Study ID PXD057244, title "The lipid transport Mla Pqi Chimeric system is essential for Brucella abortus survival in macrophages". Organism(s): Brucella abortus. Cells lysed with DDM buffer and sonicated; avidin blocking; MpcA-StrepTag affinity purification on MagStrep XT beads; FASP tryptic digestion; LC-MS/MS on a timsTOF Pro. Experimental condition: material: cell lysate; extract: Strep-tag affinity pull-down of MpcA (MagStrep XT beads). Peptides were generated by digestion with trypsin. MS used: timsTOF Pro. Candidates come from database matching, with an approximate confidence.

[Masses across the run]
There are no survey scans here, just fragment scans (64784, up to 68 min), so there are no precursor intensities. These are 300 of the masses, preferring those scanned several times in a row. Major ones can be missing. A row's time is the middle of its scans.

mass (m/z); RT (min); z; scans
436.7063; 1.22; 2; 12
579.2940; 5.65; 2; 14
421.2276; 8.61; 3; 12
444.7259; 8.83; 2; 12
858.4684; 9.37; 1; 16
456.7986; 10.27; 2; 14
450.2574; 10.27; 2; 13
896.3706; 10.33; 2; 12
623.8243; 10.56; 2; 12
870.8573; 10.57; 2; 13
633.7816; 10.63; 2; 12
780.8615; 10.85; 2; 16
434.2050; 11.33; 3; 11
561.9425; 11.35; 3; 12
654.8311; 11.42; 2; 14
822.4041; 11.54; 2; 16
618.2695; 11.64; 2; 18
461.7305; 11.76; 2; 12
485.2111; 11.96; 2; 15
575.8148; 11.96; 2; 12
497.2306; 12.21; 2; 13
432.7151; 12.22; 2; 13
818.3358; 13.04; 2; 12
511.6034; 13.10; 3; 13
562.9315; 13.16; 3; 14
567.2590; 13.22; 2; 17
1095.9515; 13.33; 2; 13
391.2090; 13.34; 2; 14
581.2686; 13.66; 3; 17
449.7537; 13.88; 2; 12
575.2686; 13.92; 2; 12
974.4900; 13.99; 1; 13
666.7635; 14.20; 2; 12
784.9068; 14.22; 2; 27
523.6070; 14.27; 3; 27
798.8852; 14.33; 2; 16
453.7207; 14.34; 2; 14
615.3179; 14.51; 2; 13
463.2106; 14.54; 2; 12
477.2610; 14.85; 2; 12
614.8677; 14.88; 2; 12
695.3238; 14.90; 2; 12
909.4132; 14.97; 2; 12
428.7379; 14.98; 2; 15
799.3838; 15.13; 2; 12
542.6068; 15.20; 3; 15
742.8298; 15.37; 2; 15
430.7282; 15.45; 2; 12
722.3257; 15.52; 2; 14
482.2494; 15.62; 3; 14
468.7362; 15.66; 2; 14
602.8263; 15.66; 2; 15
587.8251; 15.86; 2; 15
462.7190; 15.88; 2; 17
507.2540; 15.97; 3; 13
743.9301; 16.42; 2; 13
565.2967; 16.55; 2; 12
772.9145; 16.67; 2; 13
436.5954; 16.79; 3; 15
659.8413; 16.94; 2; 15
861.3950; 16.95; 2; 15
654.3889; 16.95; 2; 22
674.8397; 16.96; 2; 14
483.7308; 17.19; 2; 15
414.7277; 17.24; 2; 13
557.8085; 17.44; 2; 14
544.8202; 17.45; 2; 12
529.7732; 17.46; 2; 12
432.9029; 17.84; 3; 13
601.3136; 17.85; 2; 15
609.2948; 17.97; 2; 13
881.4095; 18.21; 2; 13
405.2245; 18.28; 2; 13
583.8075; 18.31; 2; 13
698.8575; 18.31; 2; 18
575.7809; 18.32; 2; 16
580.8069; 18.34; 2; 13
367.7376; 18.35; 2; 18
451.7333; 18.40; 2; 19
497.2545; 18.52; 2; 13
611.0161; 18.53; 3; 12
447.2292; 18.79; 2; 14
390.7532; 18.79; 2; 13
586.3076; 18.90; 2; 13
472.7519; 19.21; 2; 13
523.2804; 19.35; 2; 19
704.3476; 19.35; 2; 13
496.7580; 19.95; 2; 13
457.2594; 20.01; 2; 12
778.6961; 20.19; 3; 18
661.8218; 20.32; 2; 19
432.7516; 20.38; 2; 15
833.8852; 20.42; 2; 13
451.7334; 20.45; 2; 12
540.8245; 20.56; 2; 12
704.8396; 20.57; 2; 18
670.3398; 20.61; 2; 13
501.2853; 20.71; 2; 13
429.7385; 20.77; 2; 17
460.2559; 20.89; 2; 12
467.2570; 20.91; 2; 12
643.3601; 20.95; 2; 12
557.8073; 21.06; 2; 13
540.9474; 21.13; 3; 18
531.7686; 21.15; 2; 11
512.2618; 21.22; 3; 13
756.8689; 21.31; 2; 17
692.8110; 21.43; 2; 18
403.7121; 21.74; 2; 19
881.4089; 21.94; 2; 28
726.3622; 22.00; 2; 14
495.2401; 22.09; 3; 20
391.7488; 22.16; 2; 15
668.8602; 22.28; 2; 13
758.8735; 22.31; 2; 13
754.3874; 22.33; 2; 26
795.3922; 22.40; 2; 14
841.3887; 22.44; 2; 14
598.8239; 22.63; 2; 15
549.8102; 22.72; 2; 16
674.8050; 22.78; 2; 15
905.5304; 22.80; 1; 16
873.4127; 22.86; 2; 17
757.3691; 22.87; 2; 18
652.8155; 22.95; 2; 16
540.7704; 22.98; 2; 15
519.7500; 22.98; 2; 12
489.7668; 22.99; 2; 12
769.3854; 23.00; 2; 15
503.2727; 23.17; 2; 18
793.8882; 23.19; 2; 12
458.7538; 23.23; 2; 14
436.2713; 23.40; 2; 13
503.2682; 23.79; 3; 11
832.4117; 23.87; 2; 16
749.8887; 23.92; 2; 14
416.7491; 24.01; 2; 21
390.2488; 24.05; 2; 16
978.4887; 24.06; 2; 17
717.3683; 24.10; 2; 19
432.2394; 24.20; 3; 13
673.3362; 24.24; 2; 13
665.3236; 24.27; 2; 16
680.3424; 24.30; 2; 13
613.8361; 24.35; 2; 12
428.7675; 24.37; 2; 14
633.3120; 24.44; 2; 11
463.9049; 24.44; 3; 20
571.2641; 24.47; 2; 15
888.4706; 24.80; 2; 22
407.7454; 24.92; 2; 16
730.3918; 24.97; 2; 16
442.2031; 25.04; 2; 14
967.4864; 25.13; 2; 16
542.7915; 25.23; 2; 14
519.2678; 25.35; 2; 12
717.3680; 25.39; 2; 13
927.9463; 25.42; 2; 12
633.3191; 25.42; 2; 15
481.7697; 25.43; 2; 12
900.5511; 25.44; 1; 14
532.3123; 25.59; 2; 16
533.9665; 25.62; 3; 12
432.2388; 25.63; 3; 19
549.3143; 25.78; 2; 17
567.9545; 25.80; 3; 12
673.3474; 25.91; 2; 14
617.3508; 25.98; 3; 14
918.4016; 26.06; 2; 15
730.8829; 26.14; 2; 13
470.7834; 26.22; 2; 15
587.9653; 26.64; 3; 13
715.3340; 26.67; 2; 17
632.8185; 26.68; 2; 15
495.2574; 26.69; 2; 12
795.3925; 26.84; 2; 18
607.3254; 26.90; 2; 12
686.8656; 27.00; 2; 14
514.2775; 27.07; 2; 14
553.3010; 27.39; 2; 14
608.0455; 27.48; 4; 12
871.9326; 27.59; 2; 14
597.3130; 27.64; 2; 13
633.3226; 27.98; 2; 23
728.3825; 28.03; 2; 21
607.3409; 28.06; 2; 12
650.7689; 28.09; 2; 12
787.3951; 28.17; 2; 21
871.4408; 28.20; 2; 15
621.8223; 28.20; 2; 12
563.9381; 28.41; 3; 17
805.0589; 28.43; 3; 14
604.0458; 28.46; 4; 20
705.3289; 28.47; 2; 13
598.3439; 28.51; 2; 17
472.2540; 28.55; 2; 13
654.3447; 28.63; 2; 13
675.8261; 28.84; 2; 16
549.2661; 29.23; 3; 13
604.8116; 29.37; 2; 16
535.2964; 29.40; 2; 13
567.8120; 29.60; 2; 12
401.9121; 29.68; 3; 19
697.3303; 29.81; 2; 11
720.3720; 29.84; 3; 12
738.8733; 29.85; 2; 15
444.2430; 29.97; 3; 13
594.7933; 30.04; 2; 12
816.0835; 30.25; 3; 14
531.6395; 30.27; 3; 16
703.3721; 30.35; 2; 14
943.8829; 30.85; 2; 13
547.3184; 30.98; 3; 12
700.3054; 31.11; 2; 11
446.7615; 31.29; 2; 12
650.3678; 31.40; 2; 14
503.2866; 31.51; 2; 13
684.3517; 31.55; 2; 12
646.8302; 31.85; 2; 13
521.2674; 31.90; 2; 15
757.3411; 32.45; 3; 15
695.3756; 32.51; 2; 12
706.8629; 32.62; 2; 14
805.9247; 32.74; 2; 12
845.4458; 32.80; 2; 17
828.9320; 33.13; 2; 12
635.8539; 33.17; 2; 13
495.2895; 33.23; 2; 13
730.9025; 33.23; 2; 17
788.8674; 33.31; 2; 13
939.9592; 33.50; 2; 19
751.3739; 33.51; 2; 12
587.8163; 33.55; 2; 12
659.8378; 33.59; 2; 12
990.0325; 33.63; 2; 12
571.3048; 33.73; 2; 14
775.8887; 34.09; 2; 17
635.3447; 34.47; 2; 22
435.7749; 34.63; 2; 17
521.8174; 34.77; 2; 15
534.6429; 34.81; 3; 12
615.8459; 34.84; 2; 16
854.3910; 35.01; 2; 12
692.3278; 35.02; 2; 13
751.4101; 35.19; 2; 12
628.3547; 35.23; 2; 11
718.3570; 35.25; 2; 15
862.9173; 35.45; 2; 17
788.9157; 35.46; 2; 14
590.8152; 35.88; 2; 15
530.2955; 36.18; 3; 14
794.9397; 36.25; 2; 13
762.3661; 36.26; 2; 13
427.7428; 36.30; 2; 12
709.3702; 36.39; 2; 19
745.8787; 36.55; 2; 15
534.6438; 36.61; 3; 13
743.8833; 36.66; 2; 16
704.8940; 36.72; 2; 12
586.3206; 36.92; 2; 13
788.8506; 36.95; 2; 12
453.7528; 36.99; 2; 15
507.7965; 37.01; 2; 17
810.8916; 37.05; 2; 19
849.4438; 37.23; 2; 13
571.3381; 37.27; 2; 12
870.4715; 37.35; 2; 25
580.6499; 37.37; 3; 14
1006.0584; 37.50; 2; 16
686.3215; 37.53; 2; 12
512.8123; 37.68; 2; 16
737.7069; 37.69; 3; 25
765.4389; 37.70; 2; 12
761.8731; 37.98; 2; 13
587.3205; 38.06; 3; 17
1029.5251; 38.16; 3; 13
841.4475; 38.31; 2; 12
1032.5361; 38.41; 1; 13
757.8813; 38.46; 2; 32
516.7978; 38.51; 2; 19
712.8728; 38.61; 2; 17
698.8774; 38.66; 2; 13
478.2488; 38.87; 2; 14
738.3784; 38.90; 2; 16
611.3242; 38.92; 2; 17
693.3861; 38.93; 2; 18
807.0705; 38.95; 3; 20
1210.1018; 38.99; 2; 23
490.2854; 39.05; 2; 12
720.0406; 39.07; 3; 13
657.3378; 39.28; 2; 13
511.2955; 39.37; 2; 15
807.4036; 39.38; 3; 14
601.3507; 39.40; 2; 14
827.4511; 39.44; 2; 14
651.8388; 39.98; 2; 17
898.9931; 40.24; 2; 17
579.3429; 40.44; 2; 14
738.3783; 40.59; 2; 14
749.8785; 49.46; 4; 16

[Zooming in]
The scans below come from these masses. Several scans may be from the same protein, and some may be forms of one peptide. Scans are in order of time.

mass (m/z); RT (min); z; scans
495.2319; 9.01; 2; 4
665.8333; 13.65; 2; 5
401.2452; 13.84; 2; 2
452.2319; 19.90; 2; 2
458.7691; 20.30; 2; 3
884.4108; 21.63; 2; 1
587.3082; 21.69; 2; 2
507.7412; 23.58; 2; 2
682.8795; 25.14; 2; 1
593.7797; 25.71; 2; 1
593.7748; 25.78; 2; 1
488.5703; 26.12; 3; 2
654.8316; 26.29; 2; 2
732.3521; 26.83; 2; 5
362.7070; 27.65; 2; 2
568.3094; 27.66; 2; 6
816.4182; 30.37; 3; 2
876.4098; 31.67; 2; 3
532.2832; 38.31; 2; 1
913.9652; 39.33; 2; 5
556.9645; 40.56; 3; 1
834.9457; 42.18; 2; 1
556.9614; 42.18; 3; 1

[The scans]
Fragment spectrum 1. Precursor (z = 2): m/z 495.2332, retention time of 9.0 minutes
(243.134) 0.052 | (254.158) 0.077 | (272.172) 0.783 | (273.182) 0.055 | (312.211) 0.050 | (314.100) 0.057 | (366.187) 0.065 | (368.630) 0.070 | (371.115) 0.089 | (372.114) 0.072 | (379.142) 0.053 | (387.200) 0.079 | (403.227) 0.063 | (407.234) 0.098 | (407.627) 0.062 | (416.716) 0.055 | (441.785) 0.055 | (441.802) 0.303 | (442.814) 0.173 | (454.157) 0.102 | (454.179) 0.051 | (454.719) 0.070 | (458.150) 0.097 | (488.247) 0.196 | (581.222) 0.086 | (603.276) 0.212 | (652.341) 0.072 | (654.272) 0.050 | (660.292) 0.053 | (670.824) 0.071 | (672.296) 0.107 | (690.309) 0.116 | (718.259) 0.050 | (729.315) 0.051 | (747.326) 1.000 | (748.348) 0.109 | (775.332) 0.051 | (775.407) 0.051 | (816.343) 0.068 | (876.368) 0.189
Top candidate: LEGSDTDPR
Reliability: confident, 99%
Source protein: Protein phosphotransferase ChpT (chpT, Q2YQA5)
Matched peaks: 747.326 -> y7 | 272.172 -> y2 | 603.276 -> y5 | 488.247 -> y4 | 876.368 -> y8 | 690.309 -> y6 | 672.296 -> y6-H2O | 387.200 -> y3 | 243.134 -> b2 | 729.315 -> y7-H2O

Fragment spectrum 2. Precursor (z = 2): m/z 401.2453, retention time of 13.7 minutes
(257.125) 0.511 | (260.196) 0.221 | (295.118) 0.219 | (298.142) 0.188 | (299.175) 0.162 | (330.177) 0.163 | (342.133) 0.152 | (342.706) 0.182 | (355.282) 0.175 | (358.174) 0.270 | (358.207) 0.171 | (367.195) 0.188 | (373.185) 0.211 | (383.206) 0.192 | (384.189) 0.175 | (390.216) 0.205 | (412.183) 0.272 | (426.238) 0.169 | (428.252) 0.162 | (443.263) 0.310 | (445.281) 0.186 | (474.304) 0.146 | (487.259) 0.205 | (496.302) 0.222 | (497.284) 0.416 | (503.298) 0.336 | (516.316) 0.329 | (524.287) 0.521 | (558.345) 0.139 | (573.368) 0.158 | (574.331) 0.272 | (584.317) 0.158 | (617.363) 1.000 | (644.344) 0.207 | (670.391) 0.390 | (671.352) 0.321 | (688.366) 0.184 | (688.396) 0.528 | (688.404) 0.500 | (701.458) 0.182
Top candidate: LATANAIK
Reliability: confident, 99%
Source protein: Fructose-1,6-bisphosphatase class 1 (fbp, Q578Z3)
Matched peaks: 617.363 -> y6 | 688.396 -> y7 | 524.287 -> b6-H2O | 257.125 -> internal ANA | 670.391 -> y7-H2O | 516.316 -> y5 | 358.174 -> internal ATAN | 260.196 -> y2 | 445.281 -> y4 | 299.175 -> internal NAI | 428.252 -> y4-NH3

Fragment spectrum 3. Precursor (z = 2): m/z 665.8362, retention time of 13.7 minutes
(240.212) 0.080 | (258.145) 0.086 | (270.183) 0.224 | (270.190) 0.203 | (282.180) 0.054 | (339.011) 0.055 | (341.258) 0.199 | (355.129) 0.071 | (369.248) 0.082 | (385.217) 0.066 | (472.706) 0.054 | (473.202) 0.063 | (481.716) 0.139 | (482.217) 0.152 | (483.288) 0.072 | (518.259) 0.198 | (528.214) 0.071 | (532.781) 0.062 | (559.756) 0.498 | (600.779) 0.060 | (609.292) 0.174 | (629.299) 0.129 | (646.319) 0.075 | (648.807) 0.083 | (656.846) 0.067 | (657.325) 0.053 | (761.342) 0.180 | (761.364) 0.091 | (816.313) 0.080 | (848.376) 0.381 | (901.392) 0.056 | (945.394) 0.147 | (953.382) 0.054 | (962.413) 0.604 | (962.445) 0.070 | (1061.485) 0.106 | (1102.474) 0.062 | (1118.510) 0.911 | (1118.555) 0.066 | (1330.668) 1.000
Top candidate: LVGVNSDQDQQK
Reliability: confident, 99%
Source protein: Fructose-1,6-bisphosphatase class 1 (fbp, Q578Z3)
Matched peaks: 1330.668 -> prec | 1118.510 -> y10 | 962.413 -> y8 | 559.756 -> y10^2 | 848.376 -> y7 | 270.183 -> b3 | 518.259 -> y4 | 761.342 -> y6 | 609.292 -> y11^2 | 482.217 -> y8^2 M+1 | 945.394 -> y8-NH3 | 481.716 -> y8^2 | 629.299 -> y5-NH3 | 1061.485 -> y9 | 258.145 -> y2-NH3 | 369.248 -> b4 | 646.319 -> y5 | 483.288 -> b5 | 385.217 -> y3-H2O | 473.202 -> y8-NH3^2 | 600.779 -> y11-NH3^2 | 472.706 -> y8-H2O^2 | 657.325 -> prec-NH3^2

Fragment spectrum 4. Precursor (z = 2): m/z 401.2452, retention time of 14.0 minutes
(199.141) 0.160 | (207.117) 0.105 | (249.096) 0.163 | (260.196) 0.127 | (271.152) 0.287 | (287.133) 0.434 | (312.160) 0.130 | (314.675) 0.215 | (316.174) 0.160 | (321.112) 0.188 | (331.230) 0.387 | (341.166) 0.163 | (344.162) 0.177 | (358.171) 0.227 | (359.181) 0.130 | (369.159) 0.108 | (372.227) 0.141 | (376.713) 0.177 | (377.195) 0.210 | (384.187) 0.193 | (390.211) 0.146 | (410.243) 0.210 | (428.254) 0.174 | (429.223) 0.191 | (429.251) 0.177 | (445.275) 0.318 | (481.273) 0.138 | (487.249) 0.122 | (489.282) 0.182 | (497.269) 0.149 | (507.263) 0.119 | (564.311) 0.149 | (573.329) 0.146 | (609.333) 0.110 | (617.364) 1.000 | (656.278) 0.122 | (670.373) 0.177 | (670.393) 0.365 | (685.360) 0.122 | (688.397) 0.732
Same precursor as scan 2 and at about the same time. Recurring here: scan 2's y2, y4, y6 and y7.
Top candidate: LATANAIK
Reliability: confident, 99%
Source protein: Fructose-1,6-bisphosphatase class 1 (fbp, Q578Z3)
Matched peaks: 617.364 -> y6 | 688.397 -> y7 | 287.133 -> internal TAN | 331.230 -> y3 | 670.393 -> y7-H2O | 445.275 -> y4 | 358.171 -> internal ATAN | 428.254 -> y4-NH3 | 260.196 -> y2

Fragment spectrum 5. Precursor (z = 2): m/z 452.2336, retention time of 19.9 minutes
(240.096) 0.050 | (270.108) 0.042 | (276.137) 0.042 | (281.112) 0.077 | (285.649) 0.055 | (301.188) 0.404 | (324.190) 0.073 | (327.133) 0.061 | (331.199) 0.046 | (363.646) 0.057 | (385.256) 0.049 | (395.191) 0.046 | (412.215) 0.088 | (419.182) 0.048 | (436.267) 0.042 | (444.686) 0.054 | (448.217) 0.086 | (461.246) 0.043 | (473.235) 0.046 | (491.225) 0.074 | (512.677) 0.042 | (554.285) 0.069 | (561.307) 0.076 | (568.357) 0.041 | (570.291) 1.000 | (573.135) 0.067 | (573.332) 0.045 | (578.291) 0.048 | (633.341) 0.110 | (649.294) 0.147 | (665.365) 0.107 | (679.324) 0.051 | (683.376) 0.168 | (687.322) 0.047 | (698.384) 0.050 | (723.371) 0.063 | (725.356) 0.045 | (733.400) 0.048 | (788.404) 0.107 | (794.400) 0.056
Top candidate: GYLPGDPGK
Reliability: confident, 99%
Source protein: Fructose-1,6-bisphosphatase class 1 (fbp, Q578Z3)
Matched peaks: 570.291 -> y6 | 301.188 -> y3 | 683.376 -> y7 | 665.365 -> y7-H2O | 327.133 -> internal GDPG | 285.649 -> y6^2 | 473.235 -> y5 | 270.108 -> internal PGD

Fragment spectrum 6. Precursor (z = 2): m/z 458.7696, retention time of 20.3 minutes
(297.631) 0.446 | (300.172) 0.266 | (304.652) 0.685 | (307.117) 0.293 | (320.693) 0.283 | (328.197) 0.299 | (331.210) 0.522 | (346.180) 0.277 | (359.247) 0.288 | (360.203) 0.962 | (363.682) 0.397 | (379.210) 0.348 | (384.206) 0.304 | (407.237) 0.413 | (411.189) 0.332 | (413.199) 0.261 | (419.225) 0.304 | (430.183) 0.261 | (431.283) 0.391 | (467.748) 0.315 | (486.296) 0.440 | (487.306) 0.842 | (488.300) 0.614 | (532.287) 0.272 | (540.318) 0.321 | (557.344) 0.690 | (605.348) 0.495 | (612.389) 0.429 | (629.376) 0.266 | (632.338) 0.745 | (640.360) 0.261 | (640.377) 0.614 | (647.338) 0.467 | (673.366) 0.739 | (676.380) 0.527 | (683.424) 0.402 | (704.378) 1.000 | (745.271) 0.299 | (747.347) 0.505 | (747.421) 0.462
Top candidate: unidentified

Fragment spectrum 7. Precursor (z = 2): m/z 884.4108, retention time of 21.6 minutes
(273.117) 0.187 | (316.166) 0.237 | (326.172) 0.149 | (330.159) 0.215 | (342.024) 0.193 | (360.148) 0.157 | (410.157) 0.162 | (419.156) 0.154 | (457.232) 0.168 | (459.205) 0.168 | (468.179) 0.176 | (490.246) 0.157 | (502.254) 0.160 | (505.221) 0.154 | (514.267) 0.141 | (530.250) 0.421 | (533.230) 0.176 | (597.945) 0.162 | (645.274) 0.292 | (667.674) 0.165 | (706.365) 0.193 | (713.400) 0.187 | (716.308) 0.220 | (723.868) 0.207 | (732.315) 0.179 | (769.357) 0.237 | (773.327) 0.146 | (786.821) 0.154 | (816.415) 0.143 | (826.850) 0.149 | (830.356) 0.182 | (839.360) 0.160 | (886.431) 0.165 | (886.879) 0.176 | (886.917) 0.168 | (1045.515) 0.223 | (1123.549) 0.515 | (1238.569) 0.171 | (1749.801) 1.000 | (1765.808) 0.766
Top candidate: TEVEADSGSSVM(ox)EAAIR
Reliability: fairly confident, 90%
Source protein: Ferredoxin, 2Fe-2S (BruAb1_1031, Q57DA3)
Matched peaks: 1123.549 -> y11 | 530.250 -> b5 | 645.274 -> b6 | 769.357 -> y15^2 | 706.365 -> y6 | 732.315 -> b7 | 1238.569 -> y12 | 459.205 -> b4 | 502.254 -> a5 | 490.246 -> y9^2

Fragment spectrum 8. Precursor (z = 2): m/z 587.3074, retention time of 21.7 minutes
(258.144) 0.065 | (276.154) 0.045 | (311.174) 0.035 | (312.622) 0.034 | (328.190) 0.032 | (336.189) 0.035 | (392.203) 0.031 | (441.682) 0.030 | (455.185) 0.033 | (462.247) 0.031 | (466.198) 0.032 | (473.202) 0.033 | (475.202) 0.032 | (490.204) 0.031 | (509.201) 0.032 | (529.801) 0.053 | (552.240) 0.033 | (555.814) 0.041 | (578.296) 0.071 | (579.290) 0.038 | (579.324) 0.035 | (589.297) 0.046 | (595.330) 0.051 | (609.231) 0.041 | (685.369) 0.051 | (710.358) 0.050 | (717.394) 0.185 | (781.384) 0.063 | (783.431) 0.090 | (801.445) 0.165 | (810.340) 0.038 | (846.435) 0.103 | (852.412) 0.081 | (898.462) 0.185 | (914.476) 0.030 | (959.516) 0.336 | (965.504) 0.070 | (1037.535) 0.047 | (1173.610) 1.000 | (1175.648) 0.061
Top candidate: HALAADLSYGR
Reliability: fairly confident, 90%
Source protein: Branched-chain amino acid ABC transporter, ATP-binding protein (BruAb2_0279, Q579H1)
Matched peaks: 1173.610 -> prec | 852.412 -> y8 | 578.296 -> prec-H2O^2 | 965.504 -> y9 | 781.384 -> y7 | 595.330 -> y5 | 710.358 -> y6 | 579.290 -> b6

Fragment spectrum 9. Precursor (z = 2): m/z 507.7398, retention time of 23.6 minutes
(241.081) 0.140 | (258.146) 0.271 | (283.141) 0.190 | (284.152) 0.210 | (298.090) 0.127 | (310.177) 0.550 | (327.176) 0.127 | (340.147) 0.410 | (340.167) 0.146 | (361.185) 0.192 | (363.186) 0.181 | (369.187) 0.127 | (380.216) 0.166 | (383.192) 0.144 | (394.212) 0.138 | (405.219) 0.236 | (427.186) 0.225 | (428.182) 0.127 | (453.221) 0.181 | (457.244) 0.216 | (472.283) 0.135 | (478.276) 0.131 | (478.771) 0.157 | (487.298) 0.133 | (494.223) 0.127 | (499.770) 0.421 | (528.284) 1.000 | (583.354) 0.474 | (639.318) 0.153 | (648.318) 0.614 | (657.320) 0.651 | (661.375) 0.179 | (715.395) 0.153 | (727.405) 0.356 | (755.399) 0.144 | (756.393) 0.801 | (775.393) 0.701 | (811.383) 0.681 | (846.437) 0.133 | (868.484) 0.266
Top candidate: EEVEAFYK
Reliability: fairly confident, 90%
Source protein: Glyoxalase family protein (BruAb2_0270, Q579I0)
Matched peaks: 528.284 -> y4 | 756.393 -> y6 | 657.320 -> y5 | 310.177 -> y2 | 340.147 -> b3-H2O | 457.244 -> y3 | 639.318 -> y5-H2O | 241.081 -> b2-H2O

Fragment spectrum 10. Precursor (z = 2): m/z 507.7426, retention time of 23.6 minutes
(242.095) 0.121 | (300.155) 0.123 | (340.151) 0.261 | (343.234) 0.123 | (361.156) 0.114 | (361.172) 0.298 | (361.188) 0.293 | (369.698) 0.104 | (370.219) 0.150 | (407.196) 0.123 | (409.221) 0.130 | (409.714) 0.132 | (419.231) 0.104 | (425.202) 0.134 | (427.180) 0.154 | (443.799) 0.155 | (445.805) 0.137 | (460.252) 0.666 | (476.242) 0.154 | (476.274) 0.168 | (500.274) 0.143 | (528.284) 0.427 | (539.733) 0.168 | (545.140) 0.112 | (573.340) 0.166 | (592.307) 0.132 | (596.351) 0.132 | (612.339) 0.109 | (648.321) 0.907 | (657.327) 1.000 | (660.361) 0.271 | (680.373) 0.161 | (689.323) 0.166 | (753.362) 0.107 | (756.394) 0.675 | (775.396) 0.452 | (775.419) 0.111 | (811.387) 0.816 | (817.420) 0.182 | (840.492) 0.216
The same precursor as scan 9 and at about the same time. Recurring here: scan 9's y4, y5 and y6.
Top candidate: EEVEAFYK
Reliability: fairly confident, 90%
Source protein: Glyoxalase family protein (BruAb2_0270, Q579I0)
Matched peaks: 657.327 -> y5 | 756.394 -> y6 | 528.284 -> y4 | 340.151 -> b3-H2O | 300.155 -> internal VEA | 369.698 -> y6-H2O^2

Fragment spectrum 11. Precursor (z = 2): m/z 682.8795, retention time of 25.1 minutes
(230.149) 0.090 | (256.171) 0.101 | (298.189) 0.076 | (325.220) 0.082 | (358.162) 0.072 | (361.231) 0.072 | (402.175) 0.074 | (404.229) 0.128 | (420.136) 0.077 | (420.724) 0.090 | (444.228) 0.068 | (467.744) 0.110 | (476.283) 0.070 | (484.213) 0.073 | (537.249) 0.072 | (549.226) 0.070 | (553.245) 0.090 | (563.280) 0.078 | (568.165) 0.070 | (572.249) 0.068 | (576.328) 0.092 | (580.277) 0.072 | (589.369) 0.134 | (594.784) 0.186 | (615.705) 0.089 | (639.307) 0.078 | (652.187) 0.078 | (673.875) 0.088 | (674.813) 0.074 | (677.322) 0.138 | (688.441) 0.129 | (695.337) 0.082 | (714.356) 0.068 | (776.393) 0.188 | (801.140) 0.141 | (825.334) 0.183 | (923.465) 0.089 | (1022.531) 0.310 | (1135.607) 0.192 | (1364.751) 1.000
Top candidate: TKIVFVSADGATR
Reliability: confident, 99%
Source protein: Ferredoxin, 2Fe-2S (BruAb1_1031, Q57DA3)
Matched peaks: 1364.751 -> prec | 1022.531 -> y10 | 1135.607 -> y11 | 776.393 -> y8 | 677.322 -> y7 | 589.369 -> b5 | 688.441 -> b6 | 404.229 -> y4 | 230.149 -> b2 | 923.465 -> y9 | 673.875 -> prec-H2O^2 | 325.220 -> b3-H2O

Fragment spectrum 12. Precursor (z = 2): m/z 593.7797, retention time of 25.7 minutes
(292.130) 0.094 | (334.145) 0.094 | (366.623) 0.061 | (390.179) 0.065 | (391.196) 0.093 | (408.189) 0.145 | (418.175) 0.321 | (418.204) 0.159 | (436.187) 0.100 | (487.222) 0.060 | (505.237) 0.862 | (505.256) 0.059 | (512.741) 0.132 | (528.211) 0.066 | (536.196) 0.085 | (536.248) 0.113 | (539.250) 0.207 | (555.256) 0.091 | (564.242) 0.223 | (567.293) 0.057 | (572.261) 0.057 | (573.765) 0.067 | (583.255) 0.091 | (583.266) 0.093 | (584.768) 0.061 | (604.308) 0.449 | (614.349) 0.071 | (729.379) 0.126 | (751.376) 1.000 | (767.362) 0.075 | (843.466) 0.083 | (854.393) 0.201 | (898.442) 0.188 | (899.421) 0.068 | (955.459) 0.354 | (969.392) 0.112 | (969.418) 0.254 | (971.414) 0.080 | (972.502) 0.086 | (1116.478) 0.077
Top candidate: SGSGFFVSGGER
Reliability: confident, 99%
Source protein: Glyoxalase family protein (BruAb2_0270, Q579I0)
Matched peaks: 751.376 -> y7 | 505.237 -> y5 | 604.308 -> y6 | 955.459 -> y9 | 418.175 -> b5-H2O | 898.442 -> y8 | 418.204 -> y4 | 408.189 -> a5 | 512.741 -> y10-H2O^2 | 436.187 -> b5 | 292.130 -> internal SGF | 391.196 -> internal FVSG | 555.256 -> a6 | 583.255 -> b6 | 584.768 -> prec-H2O^2 | 487.222 -> y5-H2O
Likely also present: AFDSDLGGYDK (2+), giving 536.196 -> b5 | 539.250 -> y5 | 767.362 -> y7 | 854.393 -> y8 | 969.418 -> y9

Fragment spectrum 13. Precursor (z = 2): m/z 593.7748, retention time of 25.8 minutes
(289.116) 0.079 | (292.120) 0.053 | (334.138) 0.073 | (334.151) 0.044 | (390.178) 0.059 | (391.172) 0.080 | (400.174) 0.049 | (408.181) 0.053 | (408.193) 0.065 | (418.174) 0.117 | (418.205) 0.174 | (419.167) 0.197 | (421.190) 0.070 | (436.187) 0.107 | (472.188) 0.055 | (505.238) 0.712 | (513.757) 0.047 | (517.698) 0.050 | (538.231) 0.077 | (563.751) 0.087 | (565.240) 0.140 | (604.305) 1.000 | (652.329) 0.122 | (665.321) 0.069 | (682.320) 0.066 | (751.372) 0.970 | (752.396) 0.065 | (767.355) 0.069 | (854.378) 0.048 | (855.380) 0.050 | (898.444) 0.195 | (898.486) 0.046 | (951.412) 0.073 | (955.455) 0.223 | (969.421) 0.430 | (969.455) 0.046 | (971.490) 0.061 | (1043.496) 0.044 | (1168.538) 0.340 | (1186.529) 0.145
The same precursor as scan 12 and at about the same time. Shared peaks include that scan's b5, y4, y5, y6, y7, y8 and y9.
Top candidate: SGSGFFVSGGER
Reliability: fairly confident, 90%
Source protein: Glyoxalase family protein (BruAb2_0270, Q579I0)
Matched peaks: 604.305 -> y6 | 751.372 -> y7 | 505.238 -> y5 | 955.455 -> y9 | 898.444 -> y8 | 418.205 -> y4 | 565.240 -> b6-H2O | 418.174 -> b5-H2O | 436.187 -> b5 | 289.116 -> b4 | 682.320 -> b7
Likely also present: AFDSDLGGYDK (2+), giving 334.138 -> b3 | 652.329 -> y6 | 767.355 -> y7 | 969.421 -> y9

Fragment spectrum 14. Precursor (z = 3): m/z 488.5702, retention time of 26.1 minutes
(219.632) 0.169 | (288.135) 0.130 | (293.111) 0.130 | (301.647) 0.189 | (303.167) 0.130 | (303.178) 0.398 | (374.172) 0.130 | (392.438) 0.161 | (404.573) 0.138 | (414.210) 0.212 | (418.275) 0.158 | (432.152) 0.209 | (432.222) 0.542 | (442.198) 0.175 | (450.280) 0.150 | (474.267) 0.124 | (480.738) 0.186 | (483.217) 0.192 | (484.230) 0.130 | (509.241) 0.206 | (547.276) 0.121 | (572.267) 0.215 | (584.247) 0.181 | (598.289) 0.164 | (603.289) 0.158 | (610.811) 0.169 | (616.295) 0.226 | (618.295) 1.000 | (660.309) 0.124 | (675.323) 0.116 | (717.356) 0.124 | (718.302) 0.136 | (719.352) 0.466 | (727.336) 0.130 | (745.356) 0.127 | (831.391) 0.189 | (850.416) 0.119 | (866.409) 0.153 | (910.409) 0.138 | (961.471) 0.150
Top candidate: NEKPEFTWEGAR
Reliability: confident, 99%
Source protein: Protein phosphotransferase ChpT (chpT, Q2YQA5)
Matched peaks: 618.295 -> y5 | 432.222 -> y4 | 719.352 -> y6 | 303.178 -> y3 | 572.267 -> b9-H2O^2 | 414.210 -> y4-H2O | 610.811 -> y10^2 | 598.289 -> b5 | 866.409 -> y7 | 288.135 -> internal TW | 374.172 -> internal PEF | 727.336 -> b6-H2O | 745.356 -> b6 | 717.356 -> a6 | 675.323 -> y11^2

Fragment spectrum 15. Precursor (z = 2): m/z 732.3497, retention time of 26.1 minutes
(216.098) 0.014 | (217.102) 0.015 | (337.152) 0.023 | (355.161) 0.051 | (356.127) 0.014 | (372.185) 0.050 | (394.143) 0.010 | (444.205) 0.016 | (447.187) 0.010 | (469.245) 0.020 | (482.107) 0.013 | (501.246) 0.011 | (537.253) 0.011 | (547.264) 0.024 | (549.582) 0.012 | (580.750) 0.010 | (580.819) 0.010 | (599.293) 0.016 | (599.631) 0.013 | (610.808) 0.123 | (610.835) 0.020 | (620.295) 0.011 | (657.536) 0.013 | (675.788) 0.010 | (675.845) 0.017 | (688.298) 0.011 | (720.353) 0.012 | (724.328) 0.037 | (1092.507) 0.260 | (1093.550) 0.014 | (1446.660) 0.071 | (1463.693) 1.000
Top candidate: NEKPEFTWEGAR
Reliability: fairly confident, 90%
Source protein: Protein phosphotransferase ChpT (chpT, Q2YQA5)
Matched peaks: 1463.693 -> prec | 1092.507 -> y9 | 610.808 -> y10^2 | 355.161 -> b3-NH3 | 372.185 -> b3 | 469.245 -> b4 | 216.098 -> a2

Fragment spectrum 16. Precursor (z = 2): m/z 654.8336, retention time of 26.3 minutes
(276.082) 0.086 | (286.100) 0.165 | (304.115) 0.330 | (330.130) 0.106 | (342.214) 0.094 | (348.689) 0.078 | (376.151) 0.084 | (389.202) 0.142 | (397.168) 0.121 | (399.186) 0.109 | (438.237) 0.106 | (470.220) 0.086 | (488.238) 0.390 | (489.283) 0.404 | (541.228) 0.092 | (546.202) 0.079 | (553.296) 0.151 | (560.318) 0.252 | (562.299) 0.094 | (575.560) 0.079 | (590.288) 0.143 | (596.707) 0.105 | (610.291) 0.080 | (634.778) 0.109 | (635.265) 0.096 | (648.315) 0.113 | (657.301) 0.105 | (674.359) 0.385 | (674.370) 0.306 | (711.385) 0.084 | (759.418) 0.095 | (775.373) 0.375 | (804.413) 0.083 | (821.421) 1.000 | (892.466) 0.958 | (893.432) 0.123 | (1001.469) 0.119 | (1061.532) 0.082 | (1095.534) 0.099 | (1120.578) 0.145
Top candidate: TSDLAFNASVQR
Reliability: confident, 99%
Source protein: Fructose-1,6-bisphosphatase class 1 (fbp, Q578Z3)
Matched peaks: 821.421 -> y7 | 892.466 -> y8 | 489.283 -> y4 | 488.238 -> b5 | 674.359 -> y6 | 304.115 -> b3 | 560.318 -> y5 | 1120.578 -> y10 | 399.186 -> b4-H2O | 470.220 -> b5-H2O

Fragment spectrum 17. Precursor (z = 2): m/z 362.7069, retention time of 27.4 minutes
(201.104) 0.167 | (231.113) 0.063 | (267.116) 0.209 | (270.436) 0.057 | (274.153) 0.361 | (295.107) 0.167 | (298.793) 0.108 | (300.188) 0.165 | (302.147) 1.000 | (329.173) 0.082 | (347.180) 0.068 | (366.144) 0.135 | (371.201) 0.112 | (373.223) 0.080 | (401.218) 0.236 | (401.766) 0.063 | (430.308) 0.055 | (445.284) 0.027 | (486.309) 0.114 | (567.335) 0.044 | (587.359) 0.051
Top candidate: no confident match

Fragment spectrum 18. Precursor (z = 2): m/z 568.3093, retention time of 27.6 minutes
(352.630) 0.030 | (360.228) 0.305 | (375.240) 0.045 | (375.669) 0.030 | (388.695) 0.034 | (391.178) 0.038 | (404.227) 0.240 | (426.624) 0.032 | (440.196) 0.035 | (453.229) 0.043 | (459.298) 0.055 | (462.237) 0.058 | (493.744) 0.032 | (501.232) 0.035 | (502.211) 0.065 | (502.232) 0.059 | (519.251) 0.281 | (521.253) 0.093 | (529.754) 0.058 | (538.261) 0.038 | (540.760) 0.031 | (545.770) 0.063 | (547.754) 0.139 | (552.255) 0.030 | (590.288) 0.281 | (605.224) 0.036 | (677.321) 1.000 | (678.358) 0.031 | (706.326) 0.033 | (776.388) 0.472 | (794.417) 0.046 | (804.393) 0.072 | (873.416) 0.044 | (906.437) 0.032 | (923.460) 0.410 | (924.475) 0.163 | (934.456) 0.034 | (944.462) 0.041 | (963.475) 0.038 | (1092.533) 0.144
Against scan 11, this peptide measures about 229.14 Da lighter. The peaks in common include that scan's y4, y7, y8 and y9. Moved by the same mass: that scan's b5 to 360.228 (b3 here), b6 to 459.298 (b4 here).
Top candidate: IVFVSADGATR
Reliability: confident, 99%
Source protein: Ferredoxin, 2Fe-2S (BruAb1_1031, Q57DA3)
Matched peaks: 677.321 -> y7 | 776.388 -> y8 | 923.460 -> y9 | 360.228 -> b3 | 590.288 -> y6 | 519.251 -> y5 | 404.227 -> y4 | 502.232 -> y5-NH3 | 462.237 -> y9^2 | 459.298 -> b4 | 453.229 -> y9-H2O^2 | 388.695 -> y8^2 | 906.437 -> y9-NH3

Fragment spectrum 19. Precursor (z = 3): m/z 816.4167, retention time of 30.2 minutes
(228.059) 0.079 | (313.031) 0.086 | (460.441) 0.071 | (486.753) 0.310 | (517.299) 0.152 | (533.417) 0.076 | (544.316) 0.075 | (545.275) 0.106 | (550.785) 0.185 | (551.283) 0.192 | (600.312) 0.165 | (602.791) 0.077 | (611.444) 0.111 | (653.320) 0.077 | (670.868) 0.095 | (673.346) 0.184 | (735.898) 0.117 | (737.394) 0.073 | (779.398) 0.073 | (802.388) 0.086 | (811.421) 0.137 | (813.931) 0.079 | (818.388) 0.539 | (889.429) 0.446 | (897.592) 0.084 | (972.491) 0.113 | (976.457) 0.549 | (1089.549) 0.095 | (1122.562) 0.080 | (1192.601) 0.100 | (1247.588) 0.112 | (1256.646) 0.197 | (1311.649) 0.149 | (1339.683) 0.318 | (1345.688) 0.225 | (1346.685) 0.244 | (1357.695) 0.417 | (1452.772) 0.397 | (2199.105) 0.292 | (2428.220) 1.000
Top candidate: unassigned

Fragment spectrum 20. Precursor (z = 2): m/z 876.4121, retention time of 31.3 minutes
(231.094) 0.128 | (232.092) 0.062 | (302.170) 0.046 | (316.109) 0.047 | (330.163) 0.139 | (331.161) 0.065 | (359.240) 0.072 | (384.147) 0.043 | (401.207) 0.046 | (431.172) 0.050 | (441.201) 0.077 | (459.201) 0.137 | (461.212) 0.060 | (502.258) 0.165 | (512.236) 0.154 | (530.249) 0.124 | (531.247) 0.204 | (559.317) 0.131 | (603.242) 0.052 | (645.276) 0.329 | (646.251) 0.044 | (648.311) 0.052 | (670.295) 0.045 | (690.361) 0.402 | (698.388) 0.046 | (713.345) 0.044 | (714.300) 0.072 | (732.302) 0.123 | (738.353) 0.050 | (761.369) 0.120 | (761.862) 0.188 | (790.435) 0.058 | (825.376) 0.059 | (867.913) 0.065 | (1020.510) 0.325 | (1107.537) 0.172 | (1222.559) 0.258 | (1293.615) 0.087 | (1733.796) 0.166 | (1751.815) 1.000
Against scan 7, this peptide measures about 16.00 Da lighter. Shared peaks include scan 7's b4, b5, b6 and b7. Moved by the same mass, divided by the ion's charge: that scan's y6 to 690.361, y11 to 1107.537, y12 to 1222.559, y15^2 to 761.369.
Top candidate: TEVEADSGSSVMEAAIR
Reliability: confident, 99%
Source protein: Ferredoxin, 2Fe-2S (BruAb1_1031, Q57DA3)
Matched peaks: 1751.815 -> prec | 690.361 -> y6 | 645.276 -> b6 | 1020.510 -> y10 | 1222.559 -> y12 | 1107.537 -> y11 | 512.236 -> b5-H2O | 330.163 -> b3 | 459.201 -> b4 | 559.317 -> y5 | 231.094 -> b2 | 530.249 -> b5 | 732.302 -> b7 | 761.369 -> y15^2 | 1293.615 -> y13 | 441.201 -> b4-H2O | 359.240 -> y3 | 714.300 -> b7-H2O | 867.913 -> prec-NH3^2 | 331.161 -> internal GSSV | 232.092 -> internal SGS | 302.170 -> a3

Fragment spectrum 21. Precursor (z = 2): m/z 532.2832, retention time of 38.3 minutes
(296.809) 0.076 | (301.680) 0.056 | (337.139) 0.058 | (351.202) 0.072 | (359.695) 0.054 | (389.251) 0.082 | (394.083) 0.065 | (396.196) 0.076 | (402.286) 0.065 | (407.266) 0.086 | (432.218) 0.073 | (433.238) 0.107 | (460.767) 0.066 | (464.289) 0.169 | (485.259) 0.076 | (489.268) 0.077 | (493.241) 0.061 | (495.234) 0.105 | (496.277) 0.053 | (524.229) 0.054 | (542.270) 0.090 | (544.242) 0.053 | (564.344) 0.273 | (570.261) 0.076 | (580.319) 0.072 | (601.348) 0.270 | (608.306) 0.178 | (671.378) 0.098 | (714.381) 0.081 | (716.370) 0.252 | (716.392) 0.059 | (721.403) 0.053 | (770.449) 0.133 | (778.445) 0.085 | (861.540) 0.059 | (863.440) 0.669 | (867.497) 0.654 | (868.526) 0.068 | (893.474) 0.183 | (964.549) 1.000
Top candidate: SLFDHIGFK
Reliability: confident, 99%
Source protein: Glyoxalase family protein (BruAb2_0270, Q579I0)
Matched peaks: 863.440 -> y7 | 601.348 -> y5 | 716.370 -> y6 | 464.289 -> y4 | 432.218 -> y7^2 | 351.202 -> y3

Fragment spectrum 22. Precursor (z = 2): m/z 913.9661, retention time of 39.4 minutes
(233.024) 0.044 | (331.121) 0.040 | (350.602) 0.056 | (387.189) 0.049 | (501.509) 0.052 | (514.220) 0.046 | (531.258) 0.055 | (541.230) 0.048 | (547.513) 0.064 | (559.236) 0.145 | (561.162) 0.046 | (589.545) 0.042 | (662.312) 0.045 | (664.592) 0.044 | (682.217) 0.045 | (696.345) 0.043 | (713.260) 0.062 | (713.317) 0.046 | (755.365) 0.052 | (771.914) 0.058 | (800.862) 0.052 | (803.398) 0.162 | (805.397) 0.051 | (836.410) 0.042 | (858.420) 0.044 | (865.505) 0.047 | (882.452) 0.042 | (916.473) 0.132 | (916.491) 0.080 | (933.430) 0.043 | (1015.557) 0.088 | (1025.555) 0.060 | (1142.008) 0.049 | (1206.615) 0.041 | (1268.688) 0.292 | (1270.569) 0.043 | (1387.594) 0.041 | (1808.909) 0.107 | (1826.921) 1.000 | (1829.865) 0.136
Top candidate: unidentified

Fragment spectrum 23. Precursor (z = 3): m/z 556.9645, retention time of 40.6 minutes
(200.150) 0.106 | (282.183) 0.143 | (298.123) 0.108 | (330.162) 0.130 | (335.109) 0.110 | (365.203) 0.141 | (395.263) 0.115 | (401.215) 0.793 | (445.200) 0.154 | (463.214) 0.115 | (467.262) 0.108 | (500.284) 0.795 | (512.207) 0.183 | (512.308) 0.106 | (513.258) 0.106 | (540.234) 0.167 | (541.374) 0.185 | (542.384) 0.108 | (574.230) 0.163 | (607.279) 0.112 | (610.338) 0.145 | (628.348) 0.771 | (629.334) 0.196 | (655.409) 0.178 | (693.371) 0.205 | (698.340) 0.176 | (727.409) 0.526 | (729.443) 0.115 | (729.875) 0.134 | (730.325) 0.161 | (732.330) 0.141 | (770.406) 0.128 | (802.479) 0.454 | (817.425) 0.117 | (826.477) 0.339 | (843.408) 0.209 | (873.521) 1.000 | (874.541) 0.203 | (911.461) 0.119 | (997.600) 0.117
Top candidate: VTDDLEGLVVQVPER
Reliability: fairly confident, 90%
Source protein: Ferredoxin, 2Fe-2S (BruAb1_1031, Q57DA3)
Matched peaks: 500.284 -> y4 | 401.215 -> y3 | 727.409 -> y6 | 826.477 -> y7 | 843.408 -> b8 | 730.325 -> b7

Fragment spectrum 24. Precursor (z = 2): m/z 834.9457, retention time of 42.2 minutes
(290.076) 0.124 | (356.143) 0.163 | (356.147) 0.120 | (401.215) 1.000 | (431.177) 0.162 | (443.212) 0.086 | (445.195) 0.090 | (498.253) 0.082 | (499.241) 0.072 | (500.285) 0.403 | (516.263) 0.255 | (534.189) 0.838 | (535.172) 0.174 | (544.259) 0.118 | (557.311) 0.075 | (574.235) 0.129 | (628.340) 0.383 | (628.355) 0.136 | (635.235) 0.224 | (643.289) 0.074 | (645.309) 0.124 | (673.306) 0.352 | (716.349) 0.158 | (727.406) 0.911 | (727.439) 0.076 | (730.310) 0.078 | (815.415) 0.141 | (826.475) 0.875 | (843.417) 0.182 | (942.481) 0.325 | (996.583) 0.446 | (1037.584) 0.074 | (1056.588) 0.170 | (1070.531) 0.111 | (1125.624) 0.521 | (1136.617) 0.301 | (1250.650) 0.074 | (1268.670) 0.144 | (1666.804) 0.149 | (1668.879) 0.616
The same neutral mass as scan 23, in a different charge state, but 2 min later. Recurring here: that scan's b8, y3, y4, y6 and y7.
Top candidate: VTDDLEGLVVQVPER
Reliability: confident, 99%
Source protein: Ferredoxin, 2Fe-2S (BruAb1_1031, Q57DA3)
Matched peaks: 401.215 -> y3 | 727.406 -> y6 | 826.475 -> y7 | 1668.879 -> prec | 1125.624 -> y10 | 996.583 -> y9 | 500.285 -> y4 | 628.340 -> y5 | 673.306 -> b6 | 942.481 -> b9 | 516.263 -> a5 | 843.417 -> b8 | 431.177 -> b4 | 1268.670 -> b12 | 815.415 -> a8 | 645.309 -> a6 | 544.259 -> b5 | 445.195 -> internal TDDL | 1250.650 -> b12-H2O

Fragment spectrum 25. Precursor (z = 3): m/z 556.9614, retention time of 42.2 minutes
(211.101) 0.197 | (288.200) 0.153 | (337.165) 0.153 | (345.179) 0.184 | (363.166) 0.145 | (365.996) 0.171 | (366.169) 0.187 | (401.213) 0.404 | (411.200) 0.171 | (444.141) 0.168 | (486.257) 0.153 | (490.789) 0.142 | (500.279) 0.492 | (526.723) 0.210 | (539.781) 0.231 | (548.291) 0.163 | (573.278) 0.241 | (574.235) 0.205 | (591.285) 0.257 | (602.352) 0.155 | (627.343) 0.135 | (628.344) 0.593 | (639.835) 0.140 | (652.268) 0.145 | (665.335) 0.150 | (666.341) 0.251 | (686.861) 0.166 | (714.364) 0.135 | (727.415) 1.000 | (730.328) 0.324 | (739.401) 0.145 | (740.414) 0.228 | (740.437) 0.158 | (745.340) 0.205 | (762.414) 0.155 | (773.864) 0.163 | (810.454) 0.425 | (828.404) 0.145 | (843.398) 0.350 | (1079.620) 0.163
Same precursor as scan 23, but 2 min later. The peaks in common include scan 23's b7, b8, y3, y4 and y6.
Top candidate: VTDDLEGLVVQVPER
Reliability: fairly confident, 90%
Source protein: Ferredoxin, 2Fe-2S (BruAb1_1031, Q57DA3)
Matched peaks: 727.415 -> y6 | 628.344 -> y5 | 500.279 -> y4 | 401.213 -> y3 | 843.398 -> b8 | 730.328 -> b7

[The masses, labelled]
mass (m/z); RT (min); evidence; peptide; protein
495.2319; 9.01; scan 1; LEGSDTDPR; chpT
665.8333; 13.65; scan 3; LVGVNSDQDQQK; fbp
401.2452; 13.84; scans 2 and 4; LATANAIK; fbp
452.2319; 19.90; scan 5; GYLPGDPGK; fbp
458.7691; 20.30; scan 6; unknown; -
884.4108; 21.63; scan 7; TEVEADSGSSVM(ox)EAAIR; Ferredoxin, 2Fe-2S (Q57DA3)
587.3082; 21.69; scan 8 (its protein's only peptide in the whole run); HALAADLSYGR; Branched-chain amino acid ABC transporter, ATP-binding protein (Q579H1) (rests on one peptide)
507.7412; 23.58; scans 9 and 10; EEVEAFYK; Glyoxalase family protein (Q579I0)
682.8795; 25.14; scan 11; TKIVFVSADGATR; Ferredoxin, 2Fe-2S (Q57DA3)
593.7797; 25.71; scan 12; SGSGFFVSGGER; Glyoxalase family protein (Q579I0)
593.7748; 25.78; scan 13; SGSGFFVSGGER; Glyoxalase family protein (Q579I0)
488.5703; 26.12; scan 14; NEKPEFTWEGAR; chpT
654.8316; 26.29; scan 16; TSDLAFNASVQR; fbp
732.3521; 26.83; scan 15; NEKPEFTWEGAR; chpT
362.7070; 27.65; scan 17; unknown; -
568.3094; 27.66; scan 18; IVFVSADGATR; Ferredoxin, 2Fe-2S (Q57DA3)
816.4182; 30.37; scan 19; unknown; -
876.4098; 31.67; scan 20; TEVEADSGSSVMEAAIR; Ferredoxin, 2Fe-2S (Q57DA3)
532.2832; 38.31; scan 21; SLFDHIGFK; Glyoxalase family protein (Q579I0)
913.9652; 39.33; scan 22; unknown; -
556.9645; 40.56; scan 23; VTDDLEGLVVQVPER; Ferredoxin, 2Fe-2S (Q57DA3)
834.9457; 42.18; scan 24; VTDDLEGLVVQVPER; Ferredoxin, 2Fe-2S (Q57DA3)
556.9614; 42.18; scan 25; VTDDLEGLVVQVPER; Ferredoxin, 2Fe-2S (Q57DA3)

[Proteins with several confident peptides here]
- Scans 1, 14 and 15: 2 peptides of Protein phosphotransferase ChpT (chpT, Q2YQA5). These scans cover residues 94-105 and 137-145 of its 209 residues.
- Scans 2, 3, 4, 5 and 16: 4 peptides of Fructose-1,6-bisphosphatase class 1 (fbp, Q578Z3). These scans cover residues 39-46, 62-82 and 209-220 of its 340 residues.
- Scans 7, 11, 18, 20, 23, 24 and 25: 4 peptides of Ferredoxin, 2Fe-2S (BruAb1_1031, Q57DA3). These scans cover residues 2-31 and 91-105 of its 107 residues.
- Scans 9, 10, 12, 13 and 21: 3 peptides of Glyoxalase family protein (BruAb2_0270, Q579I0). These scans cover residues 2-10, 36-47 and 83-90 of its 135 residues.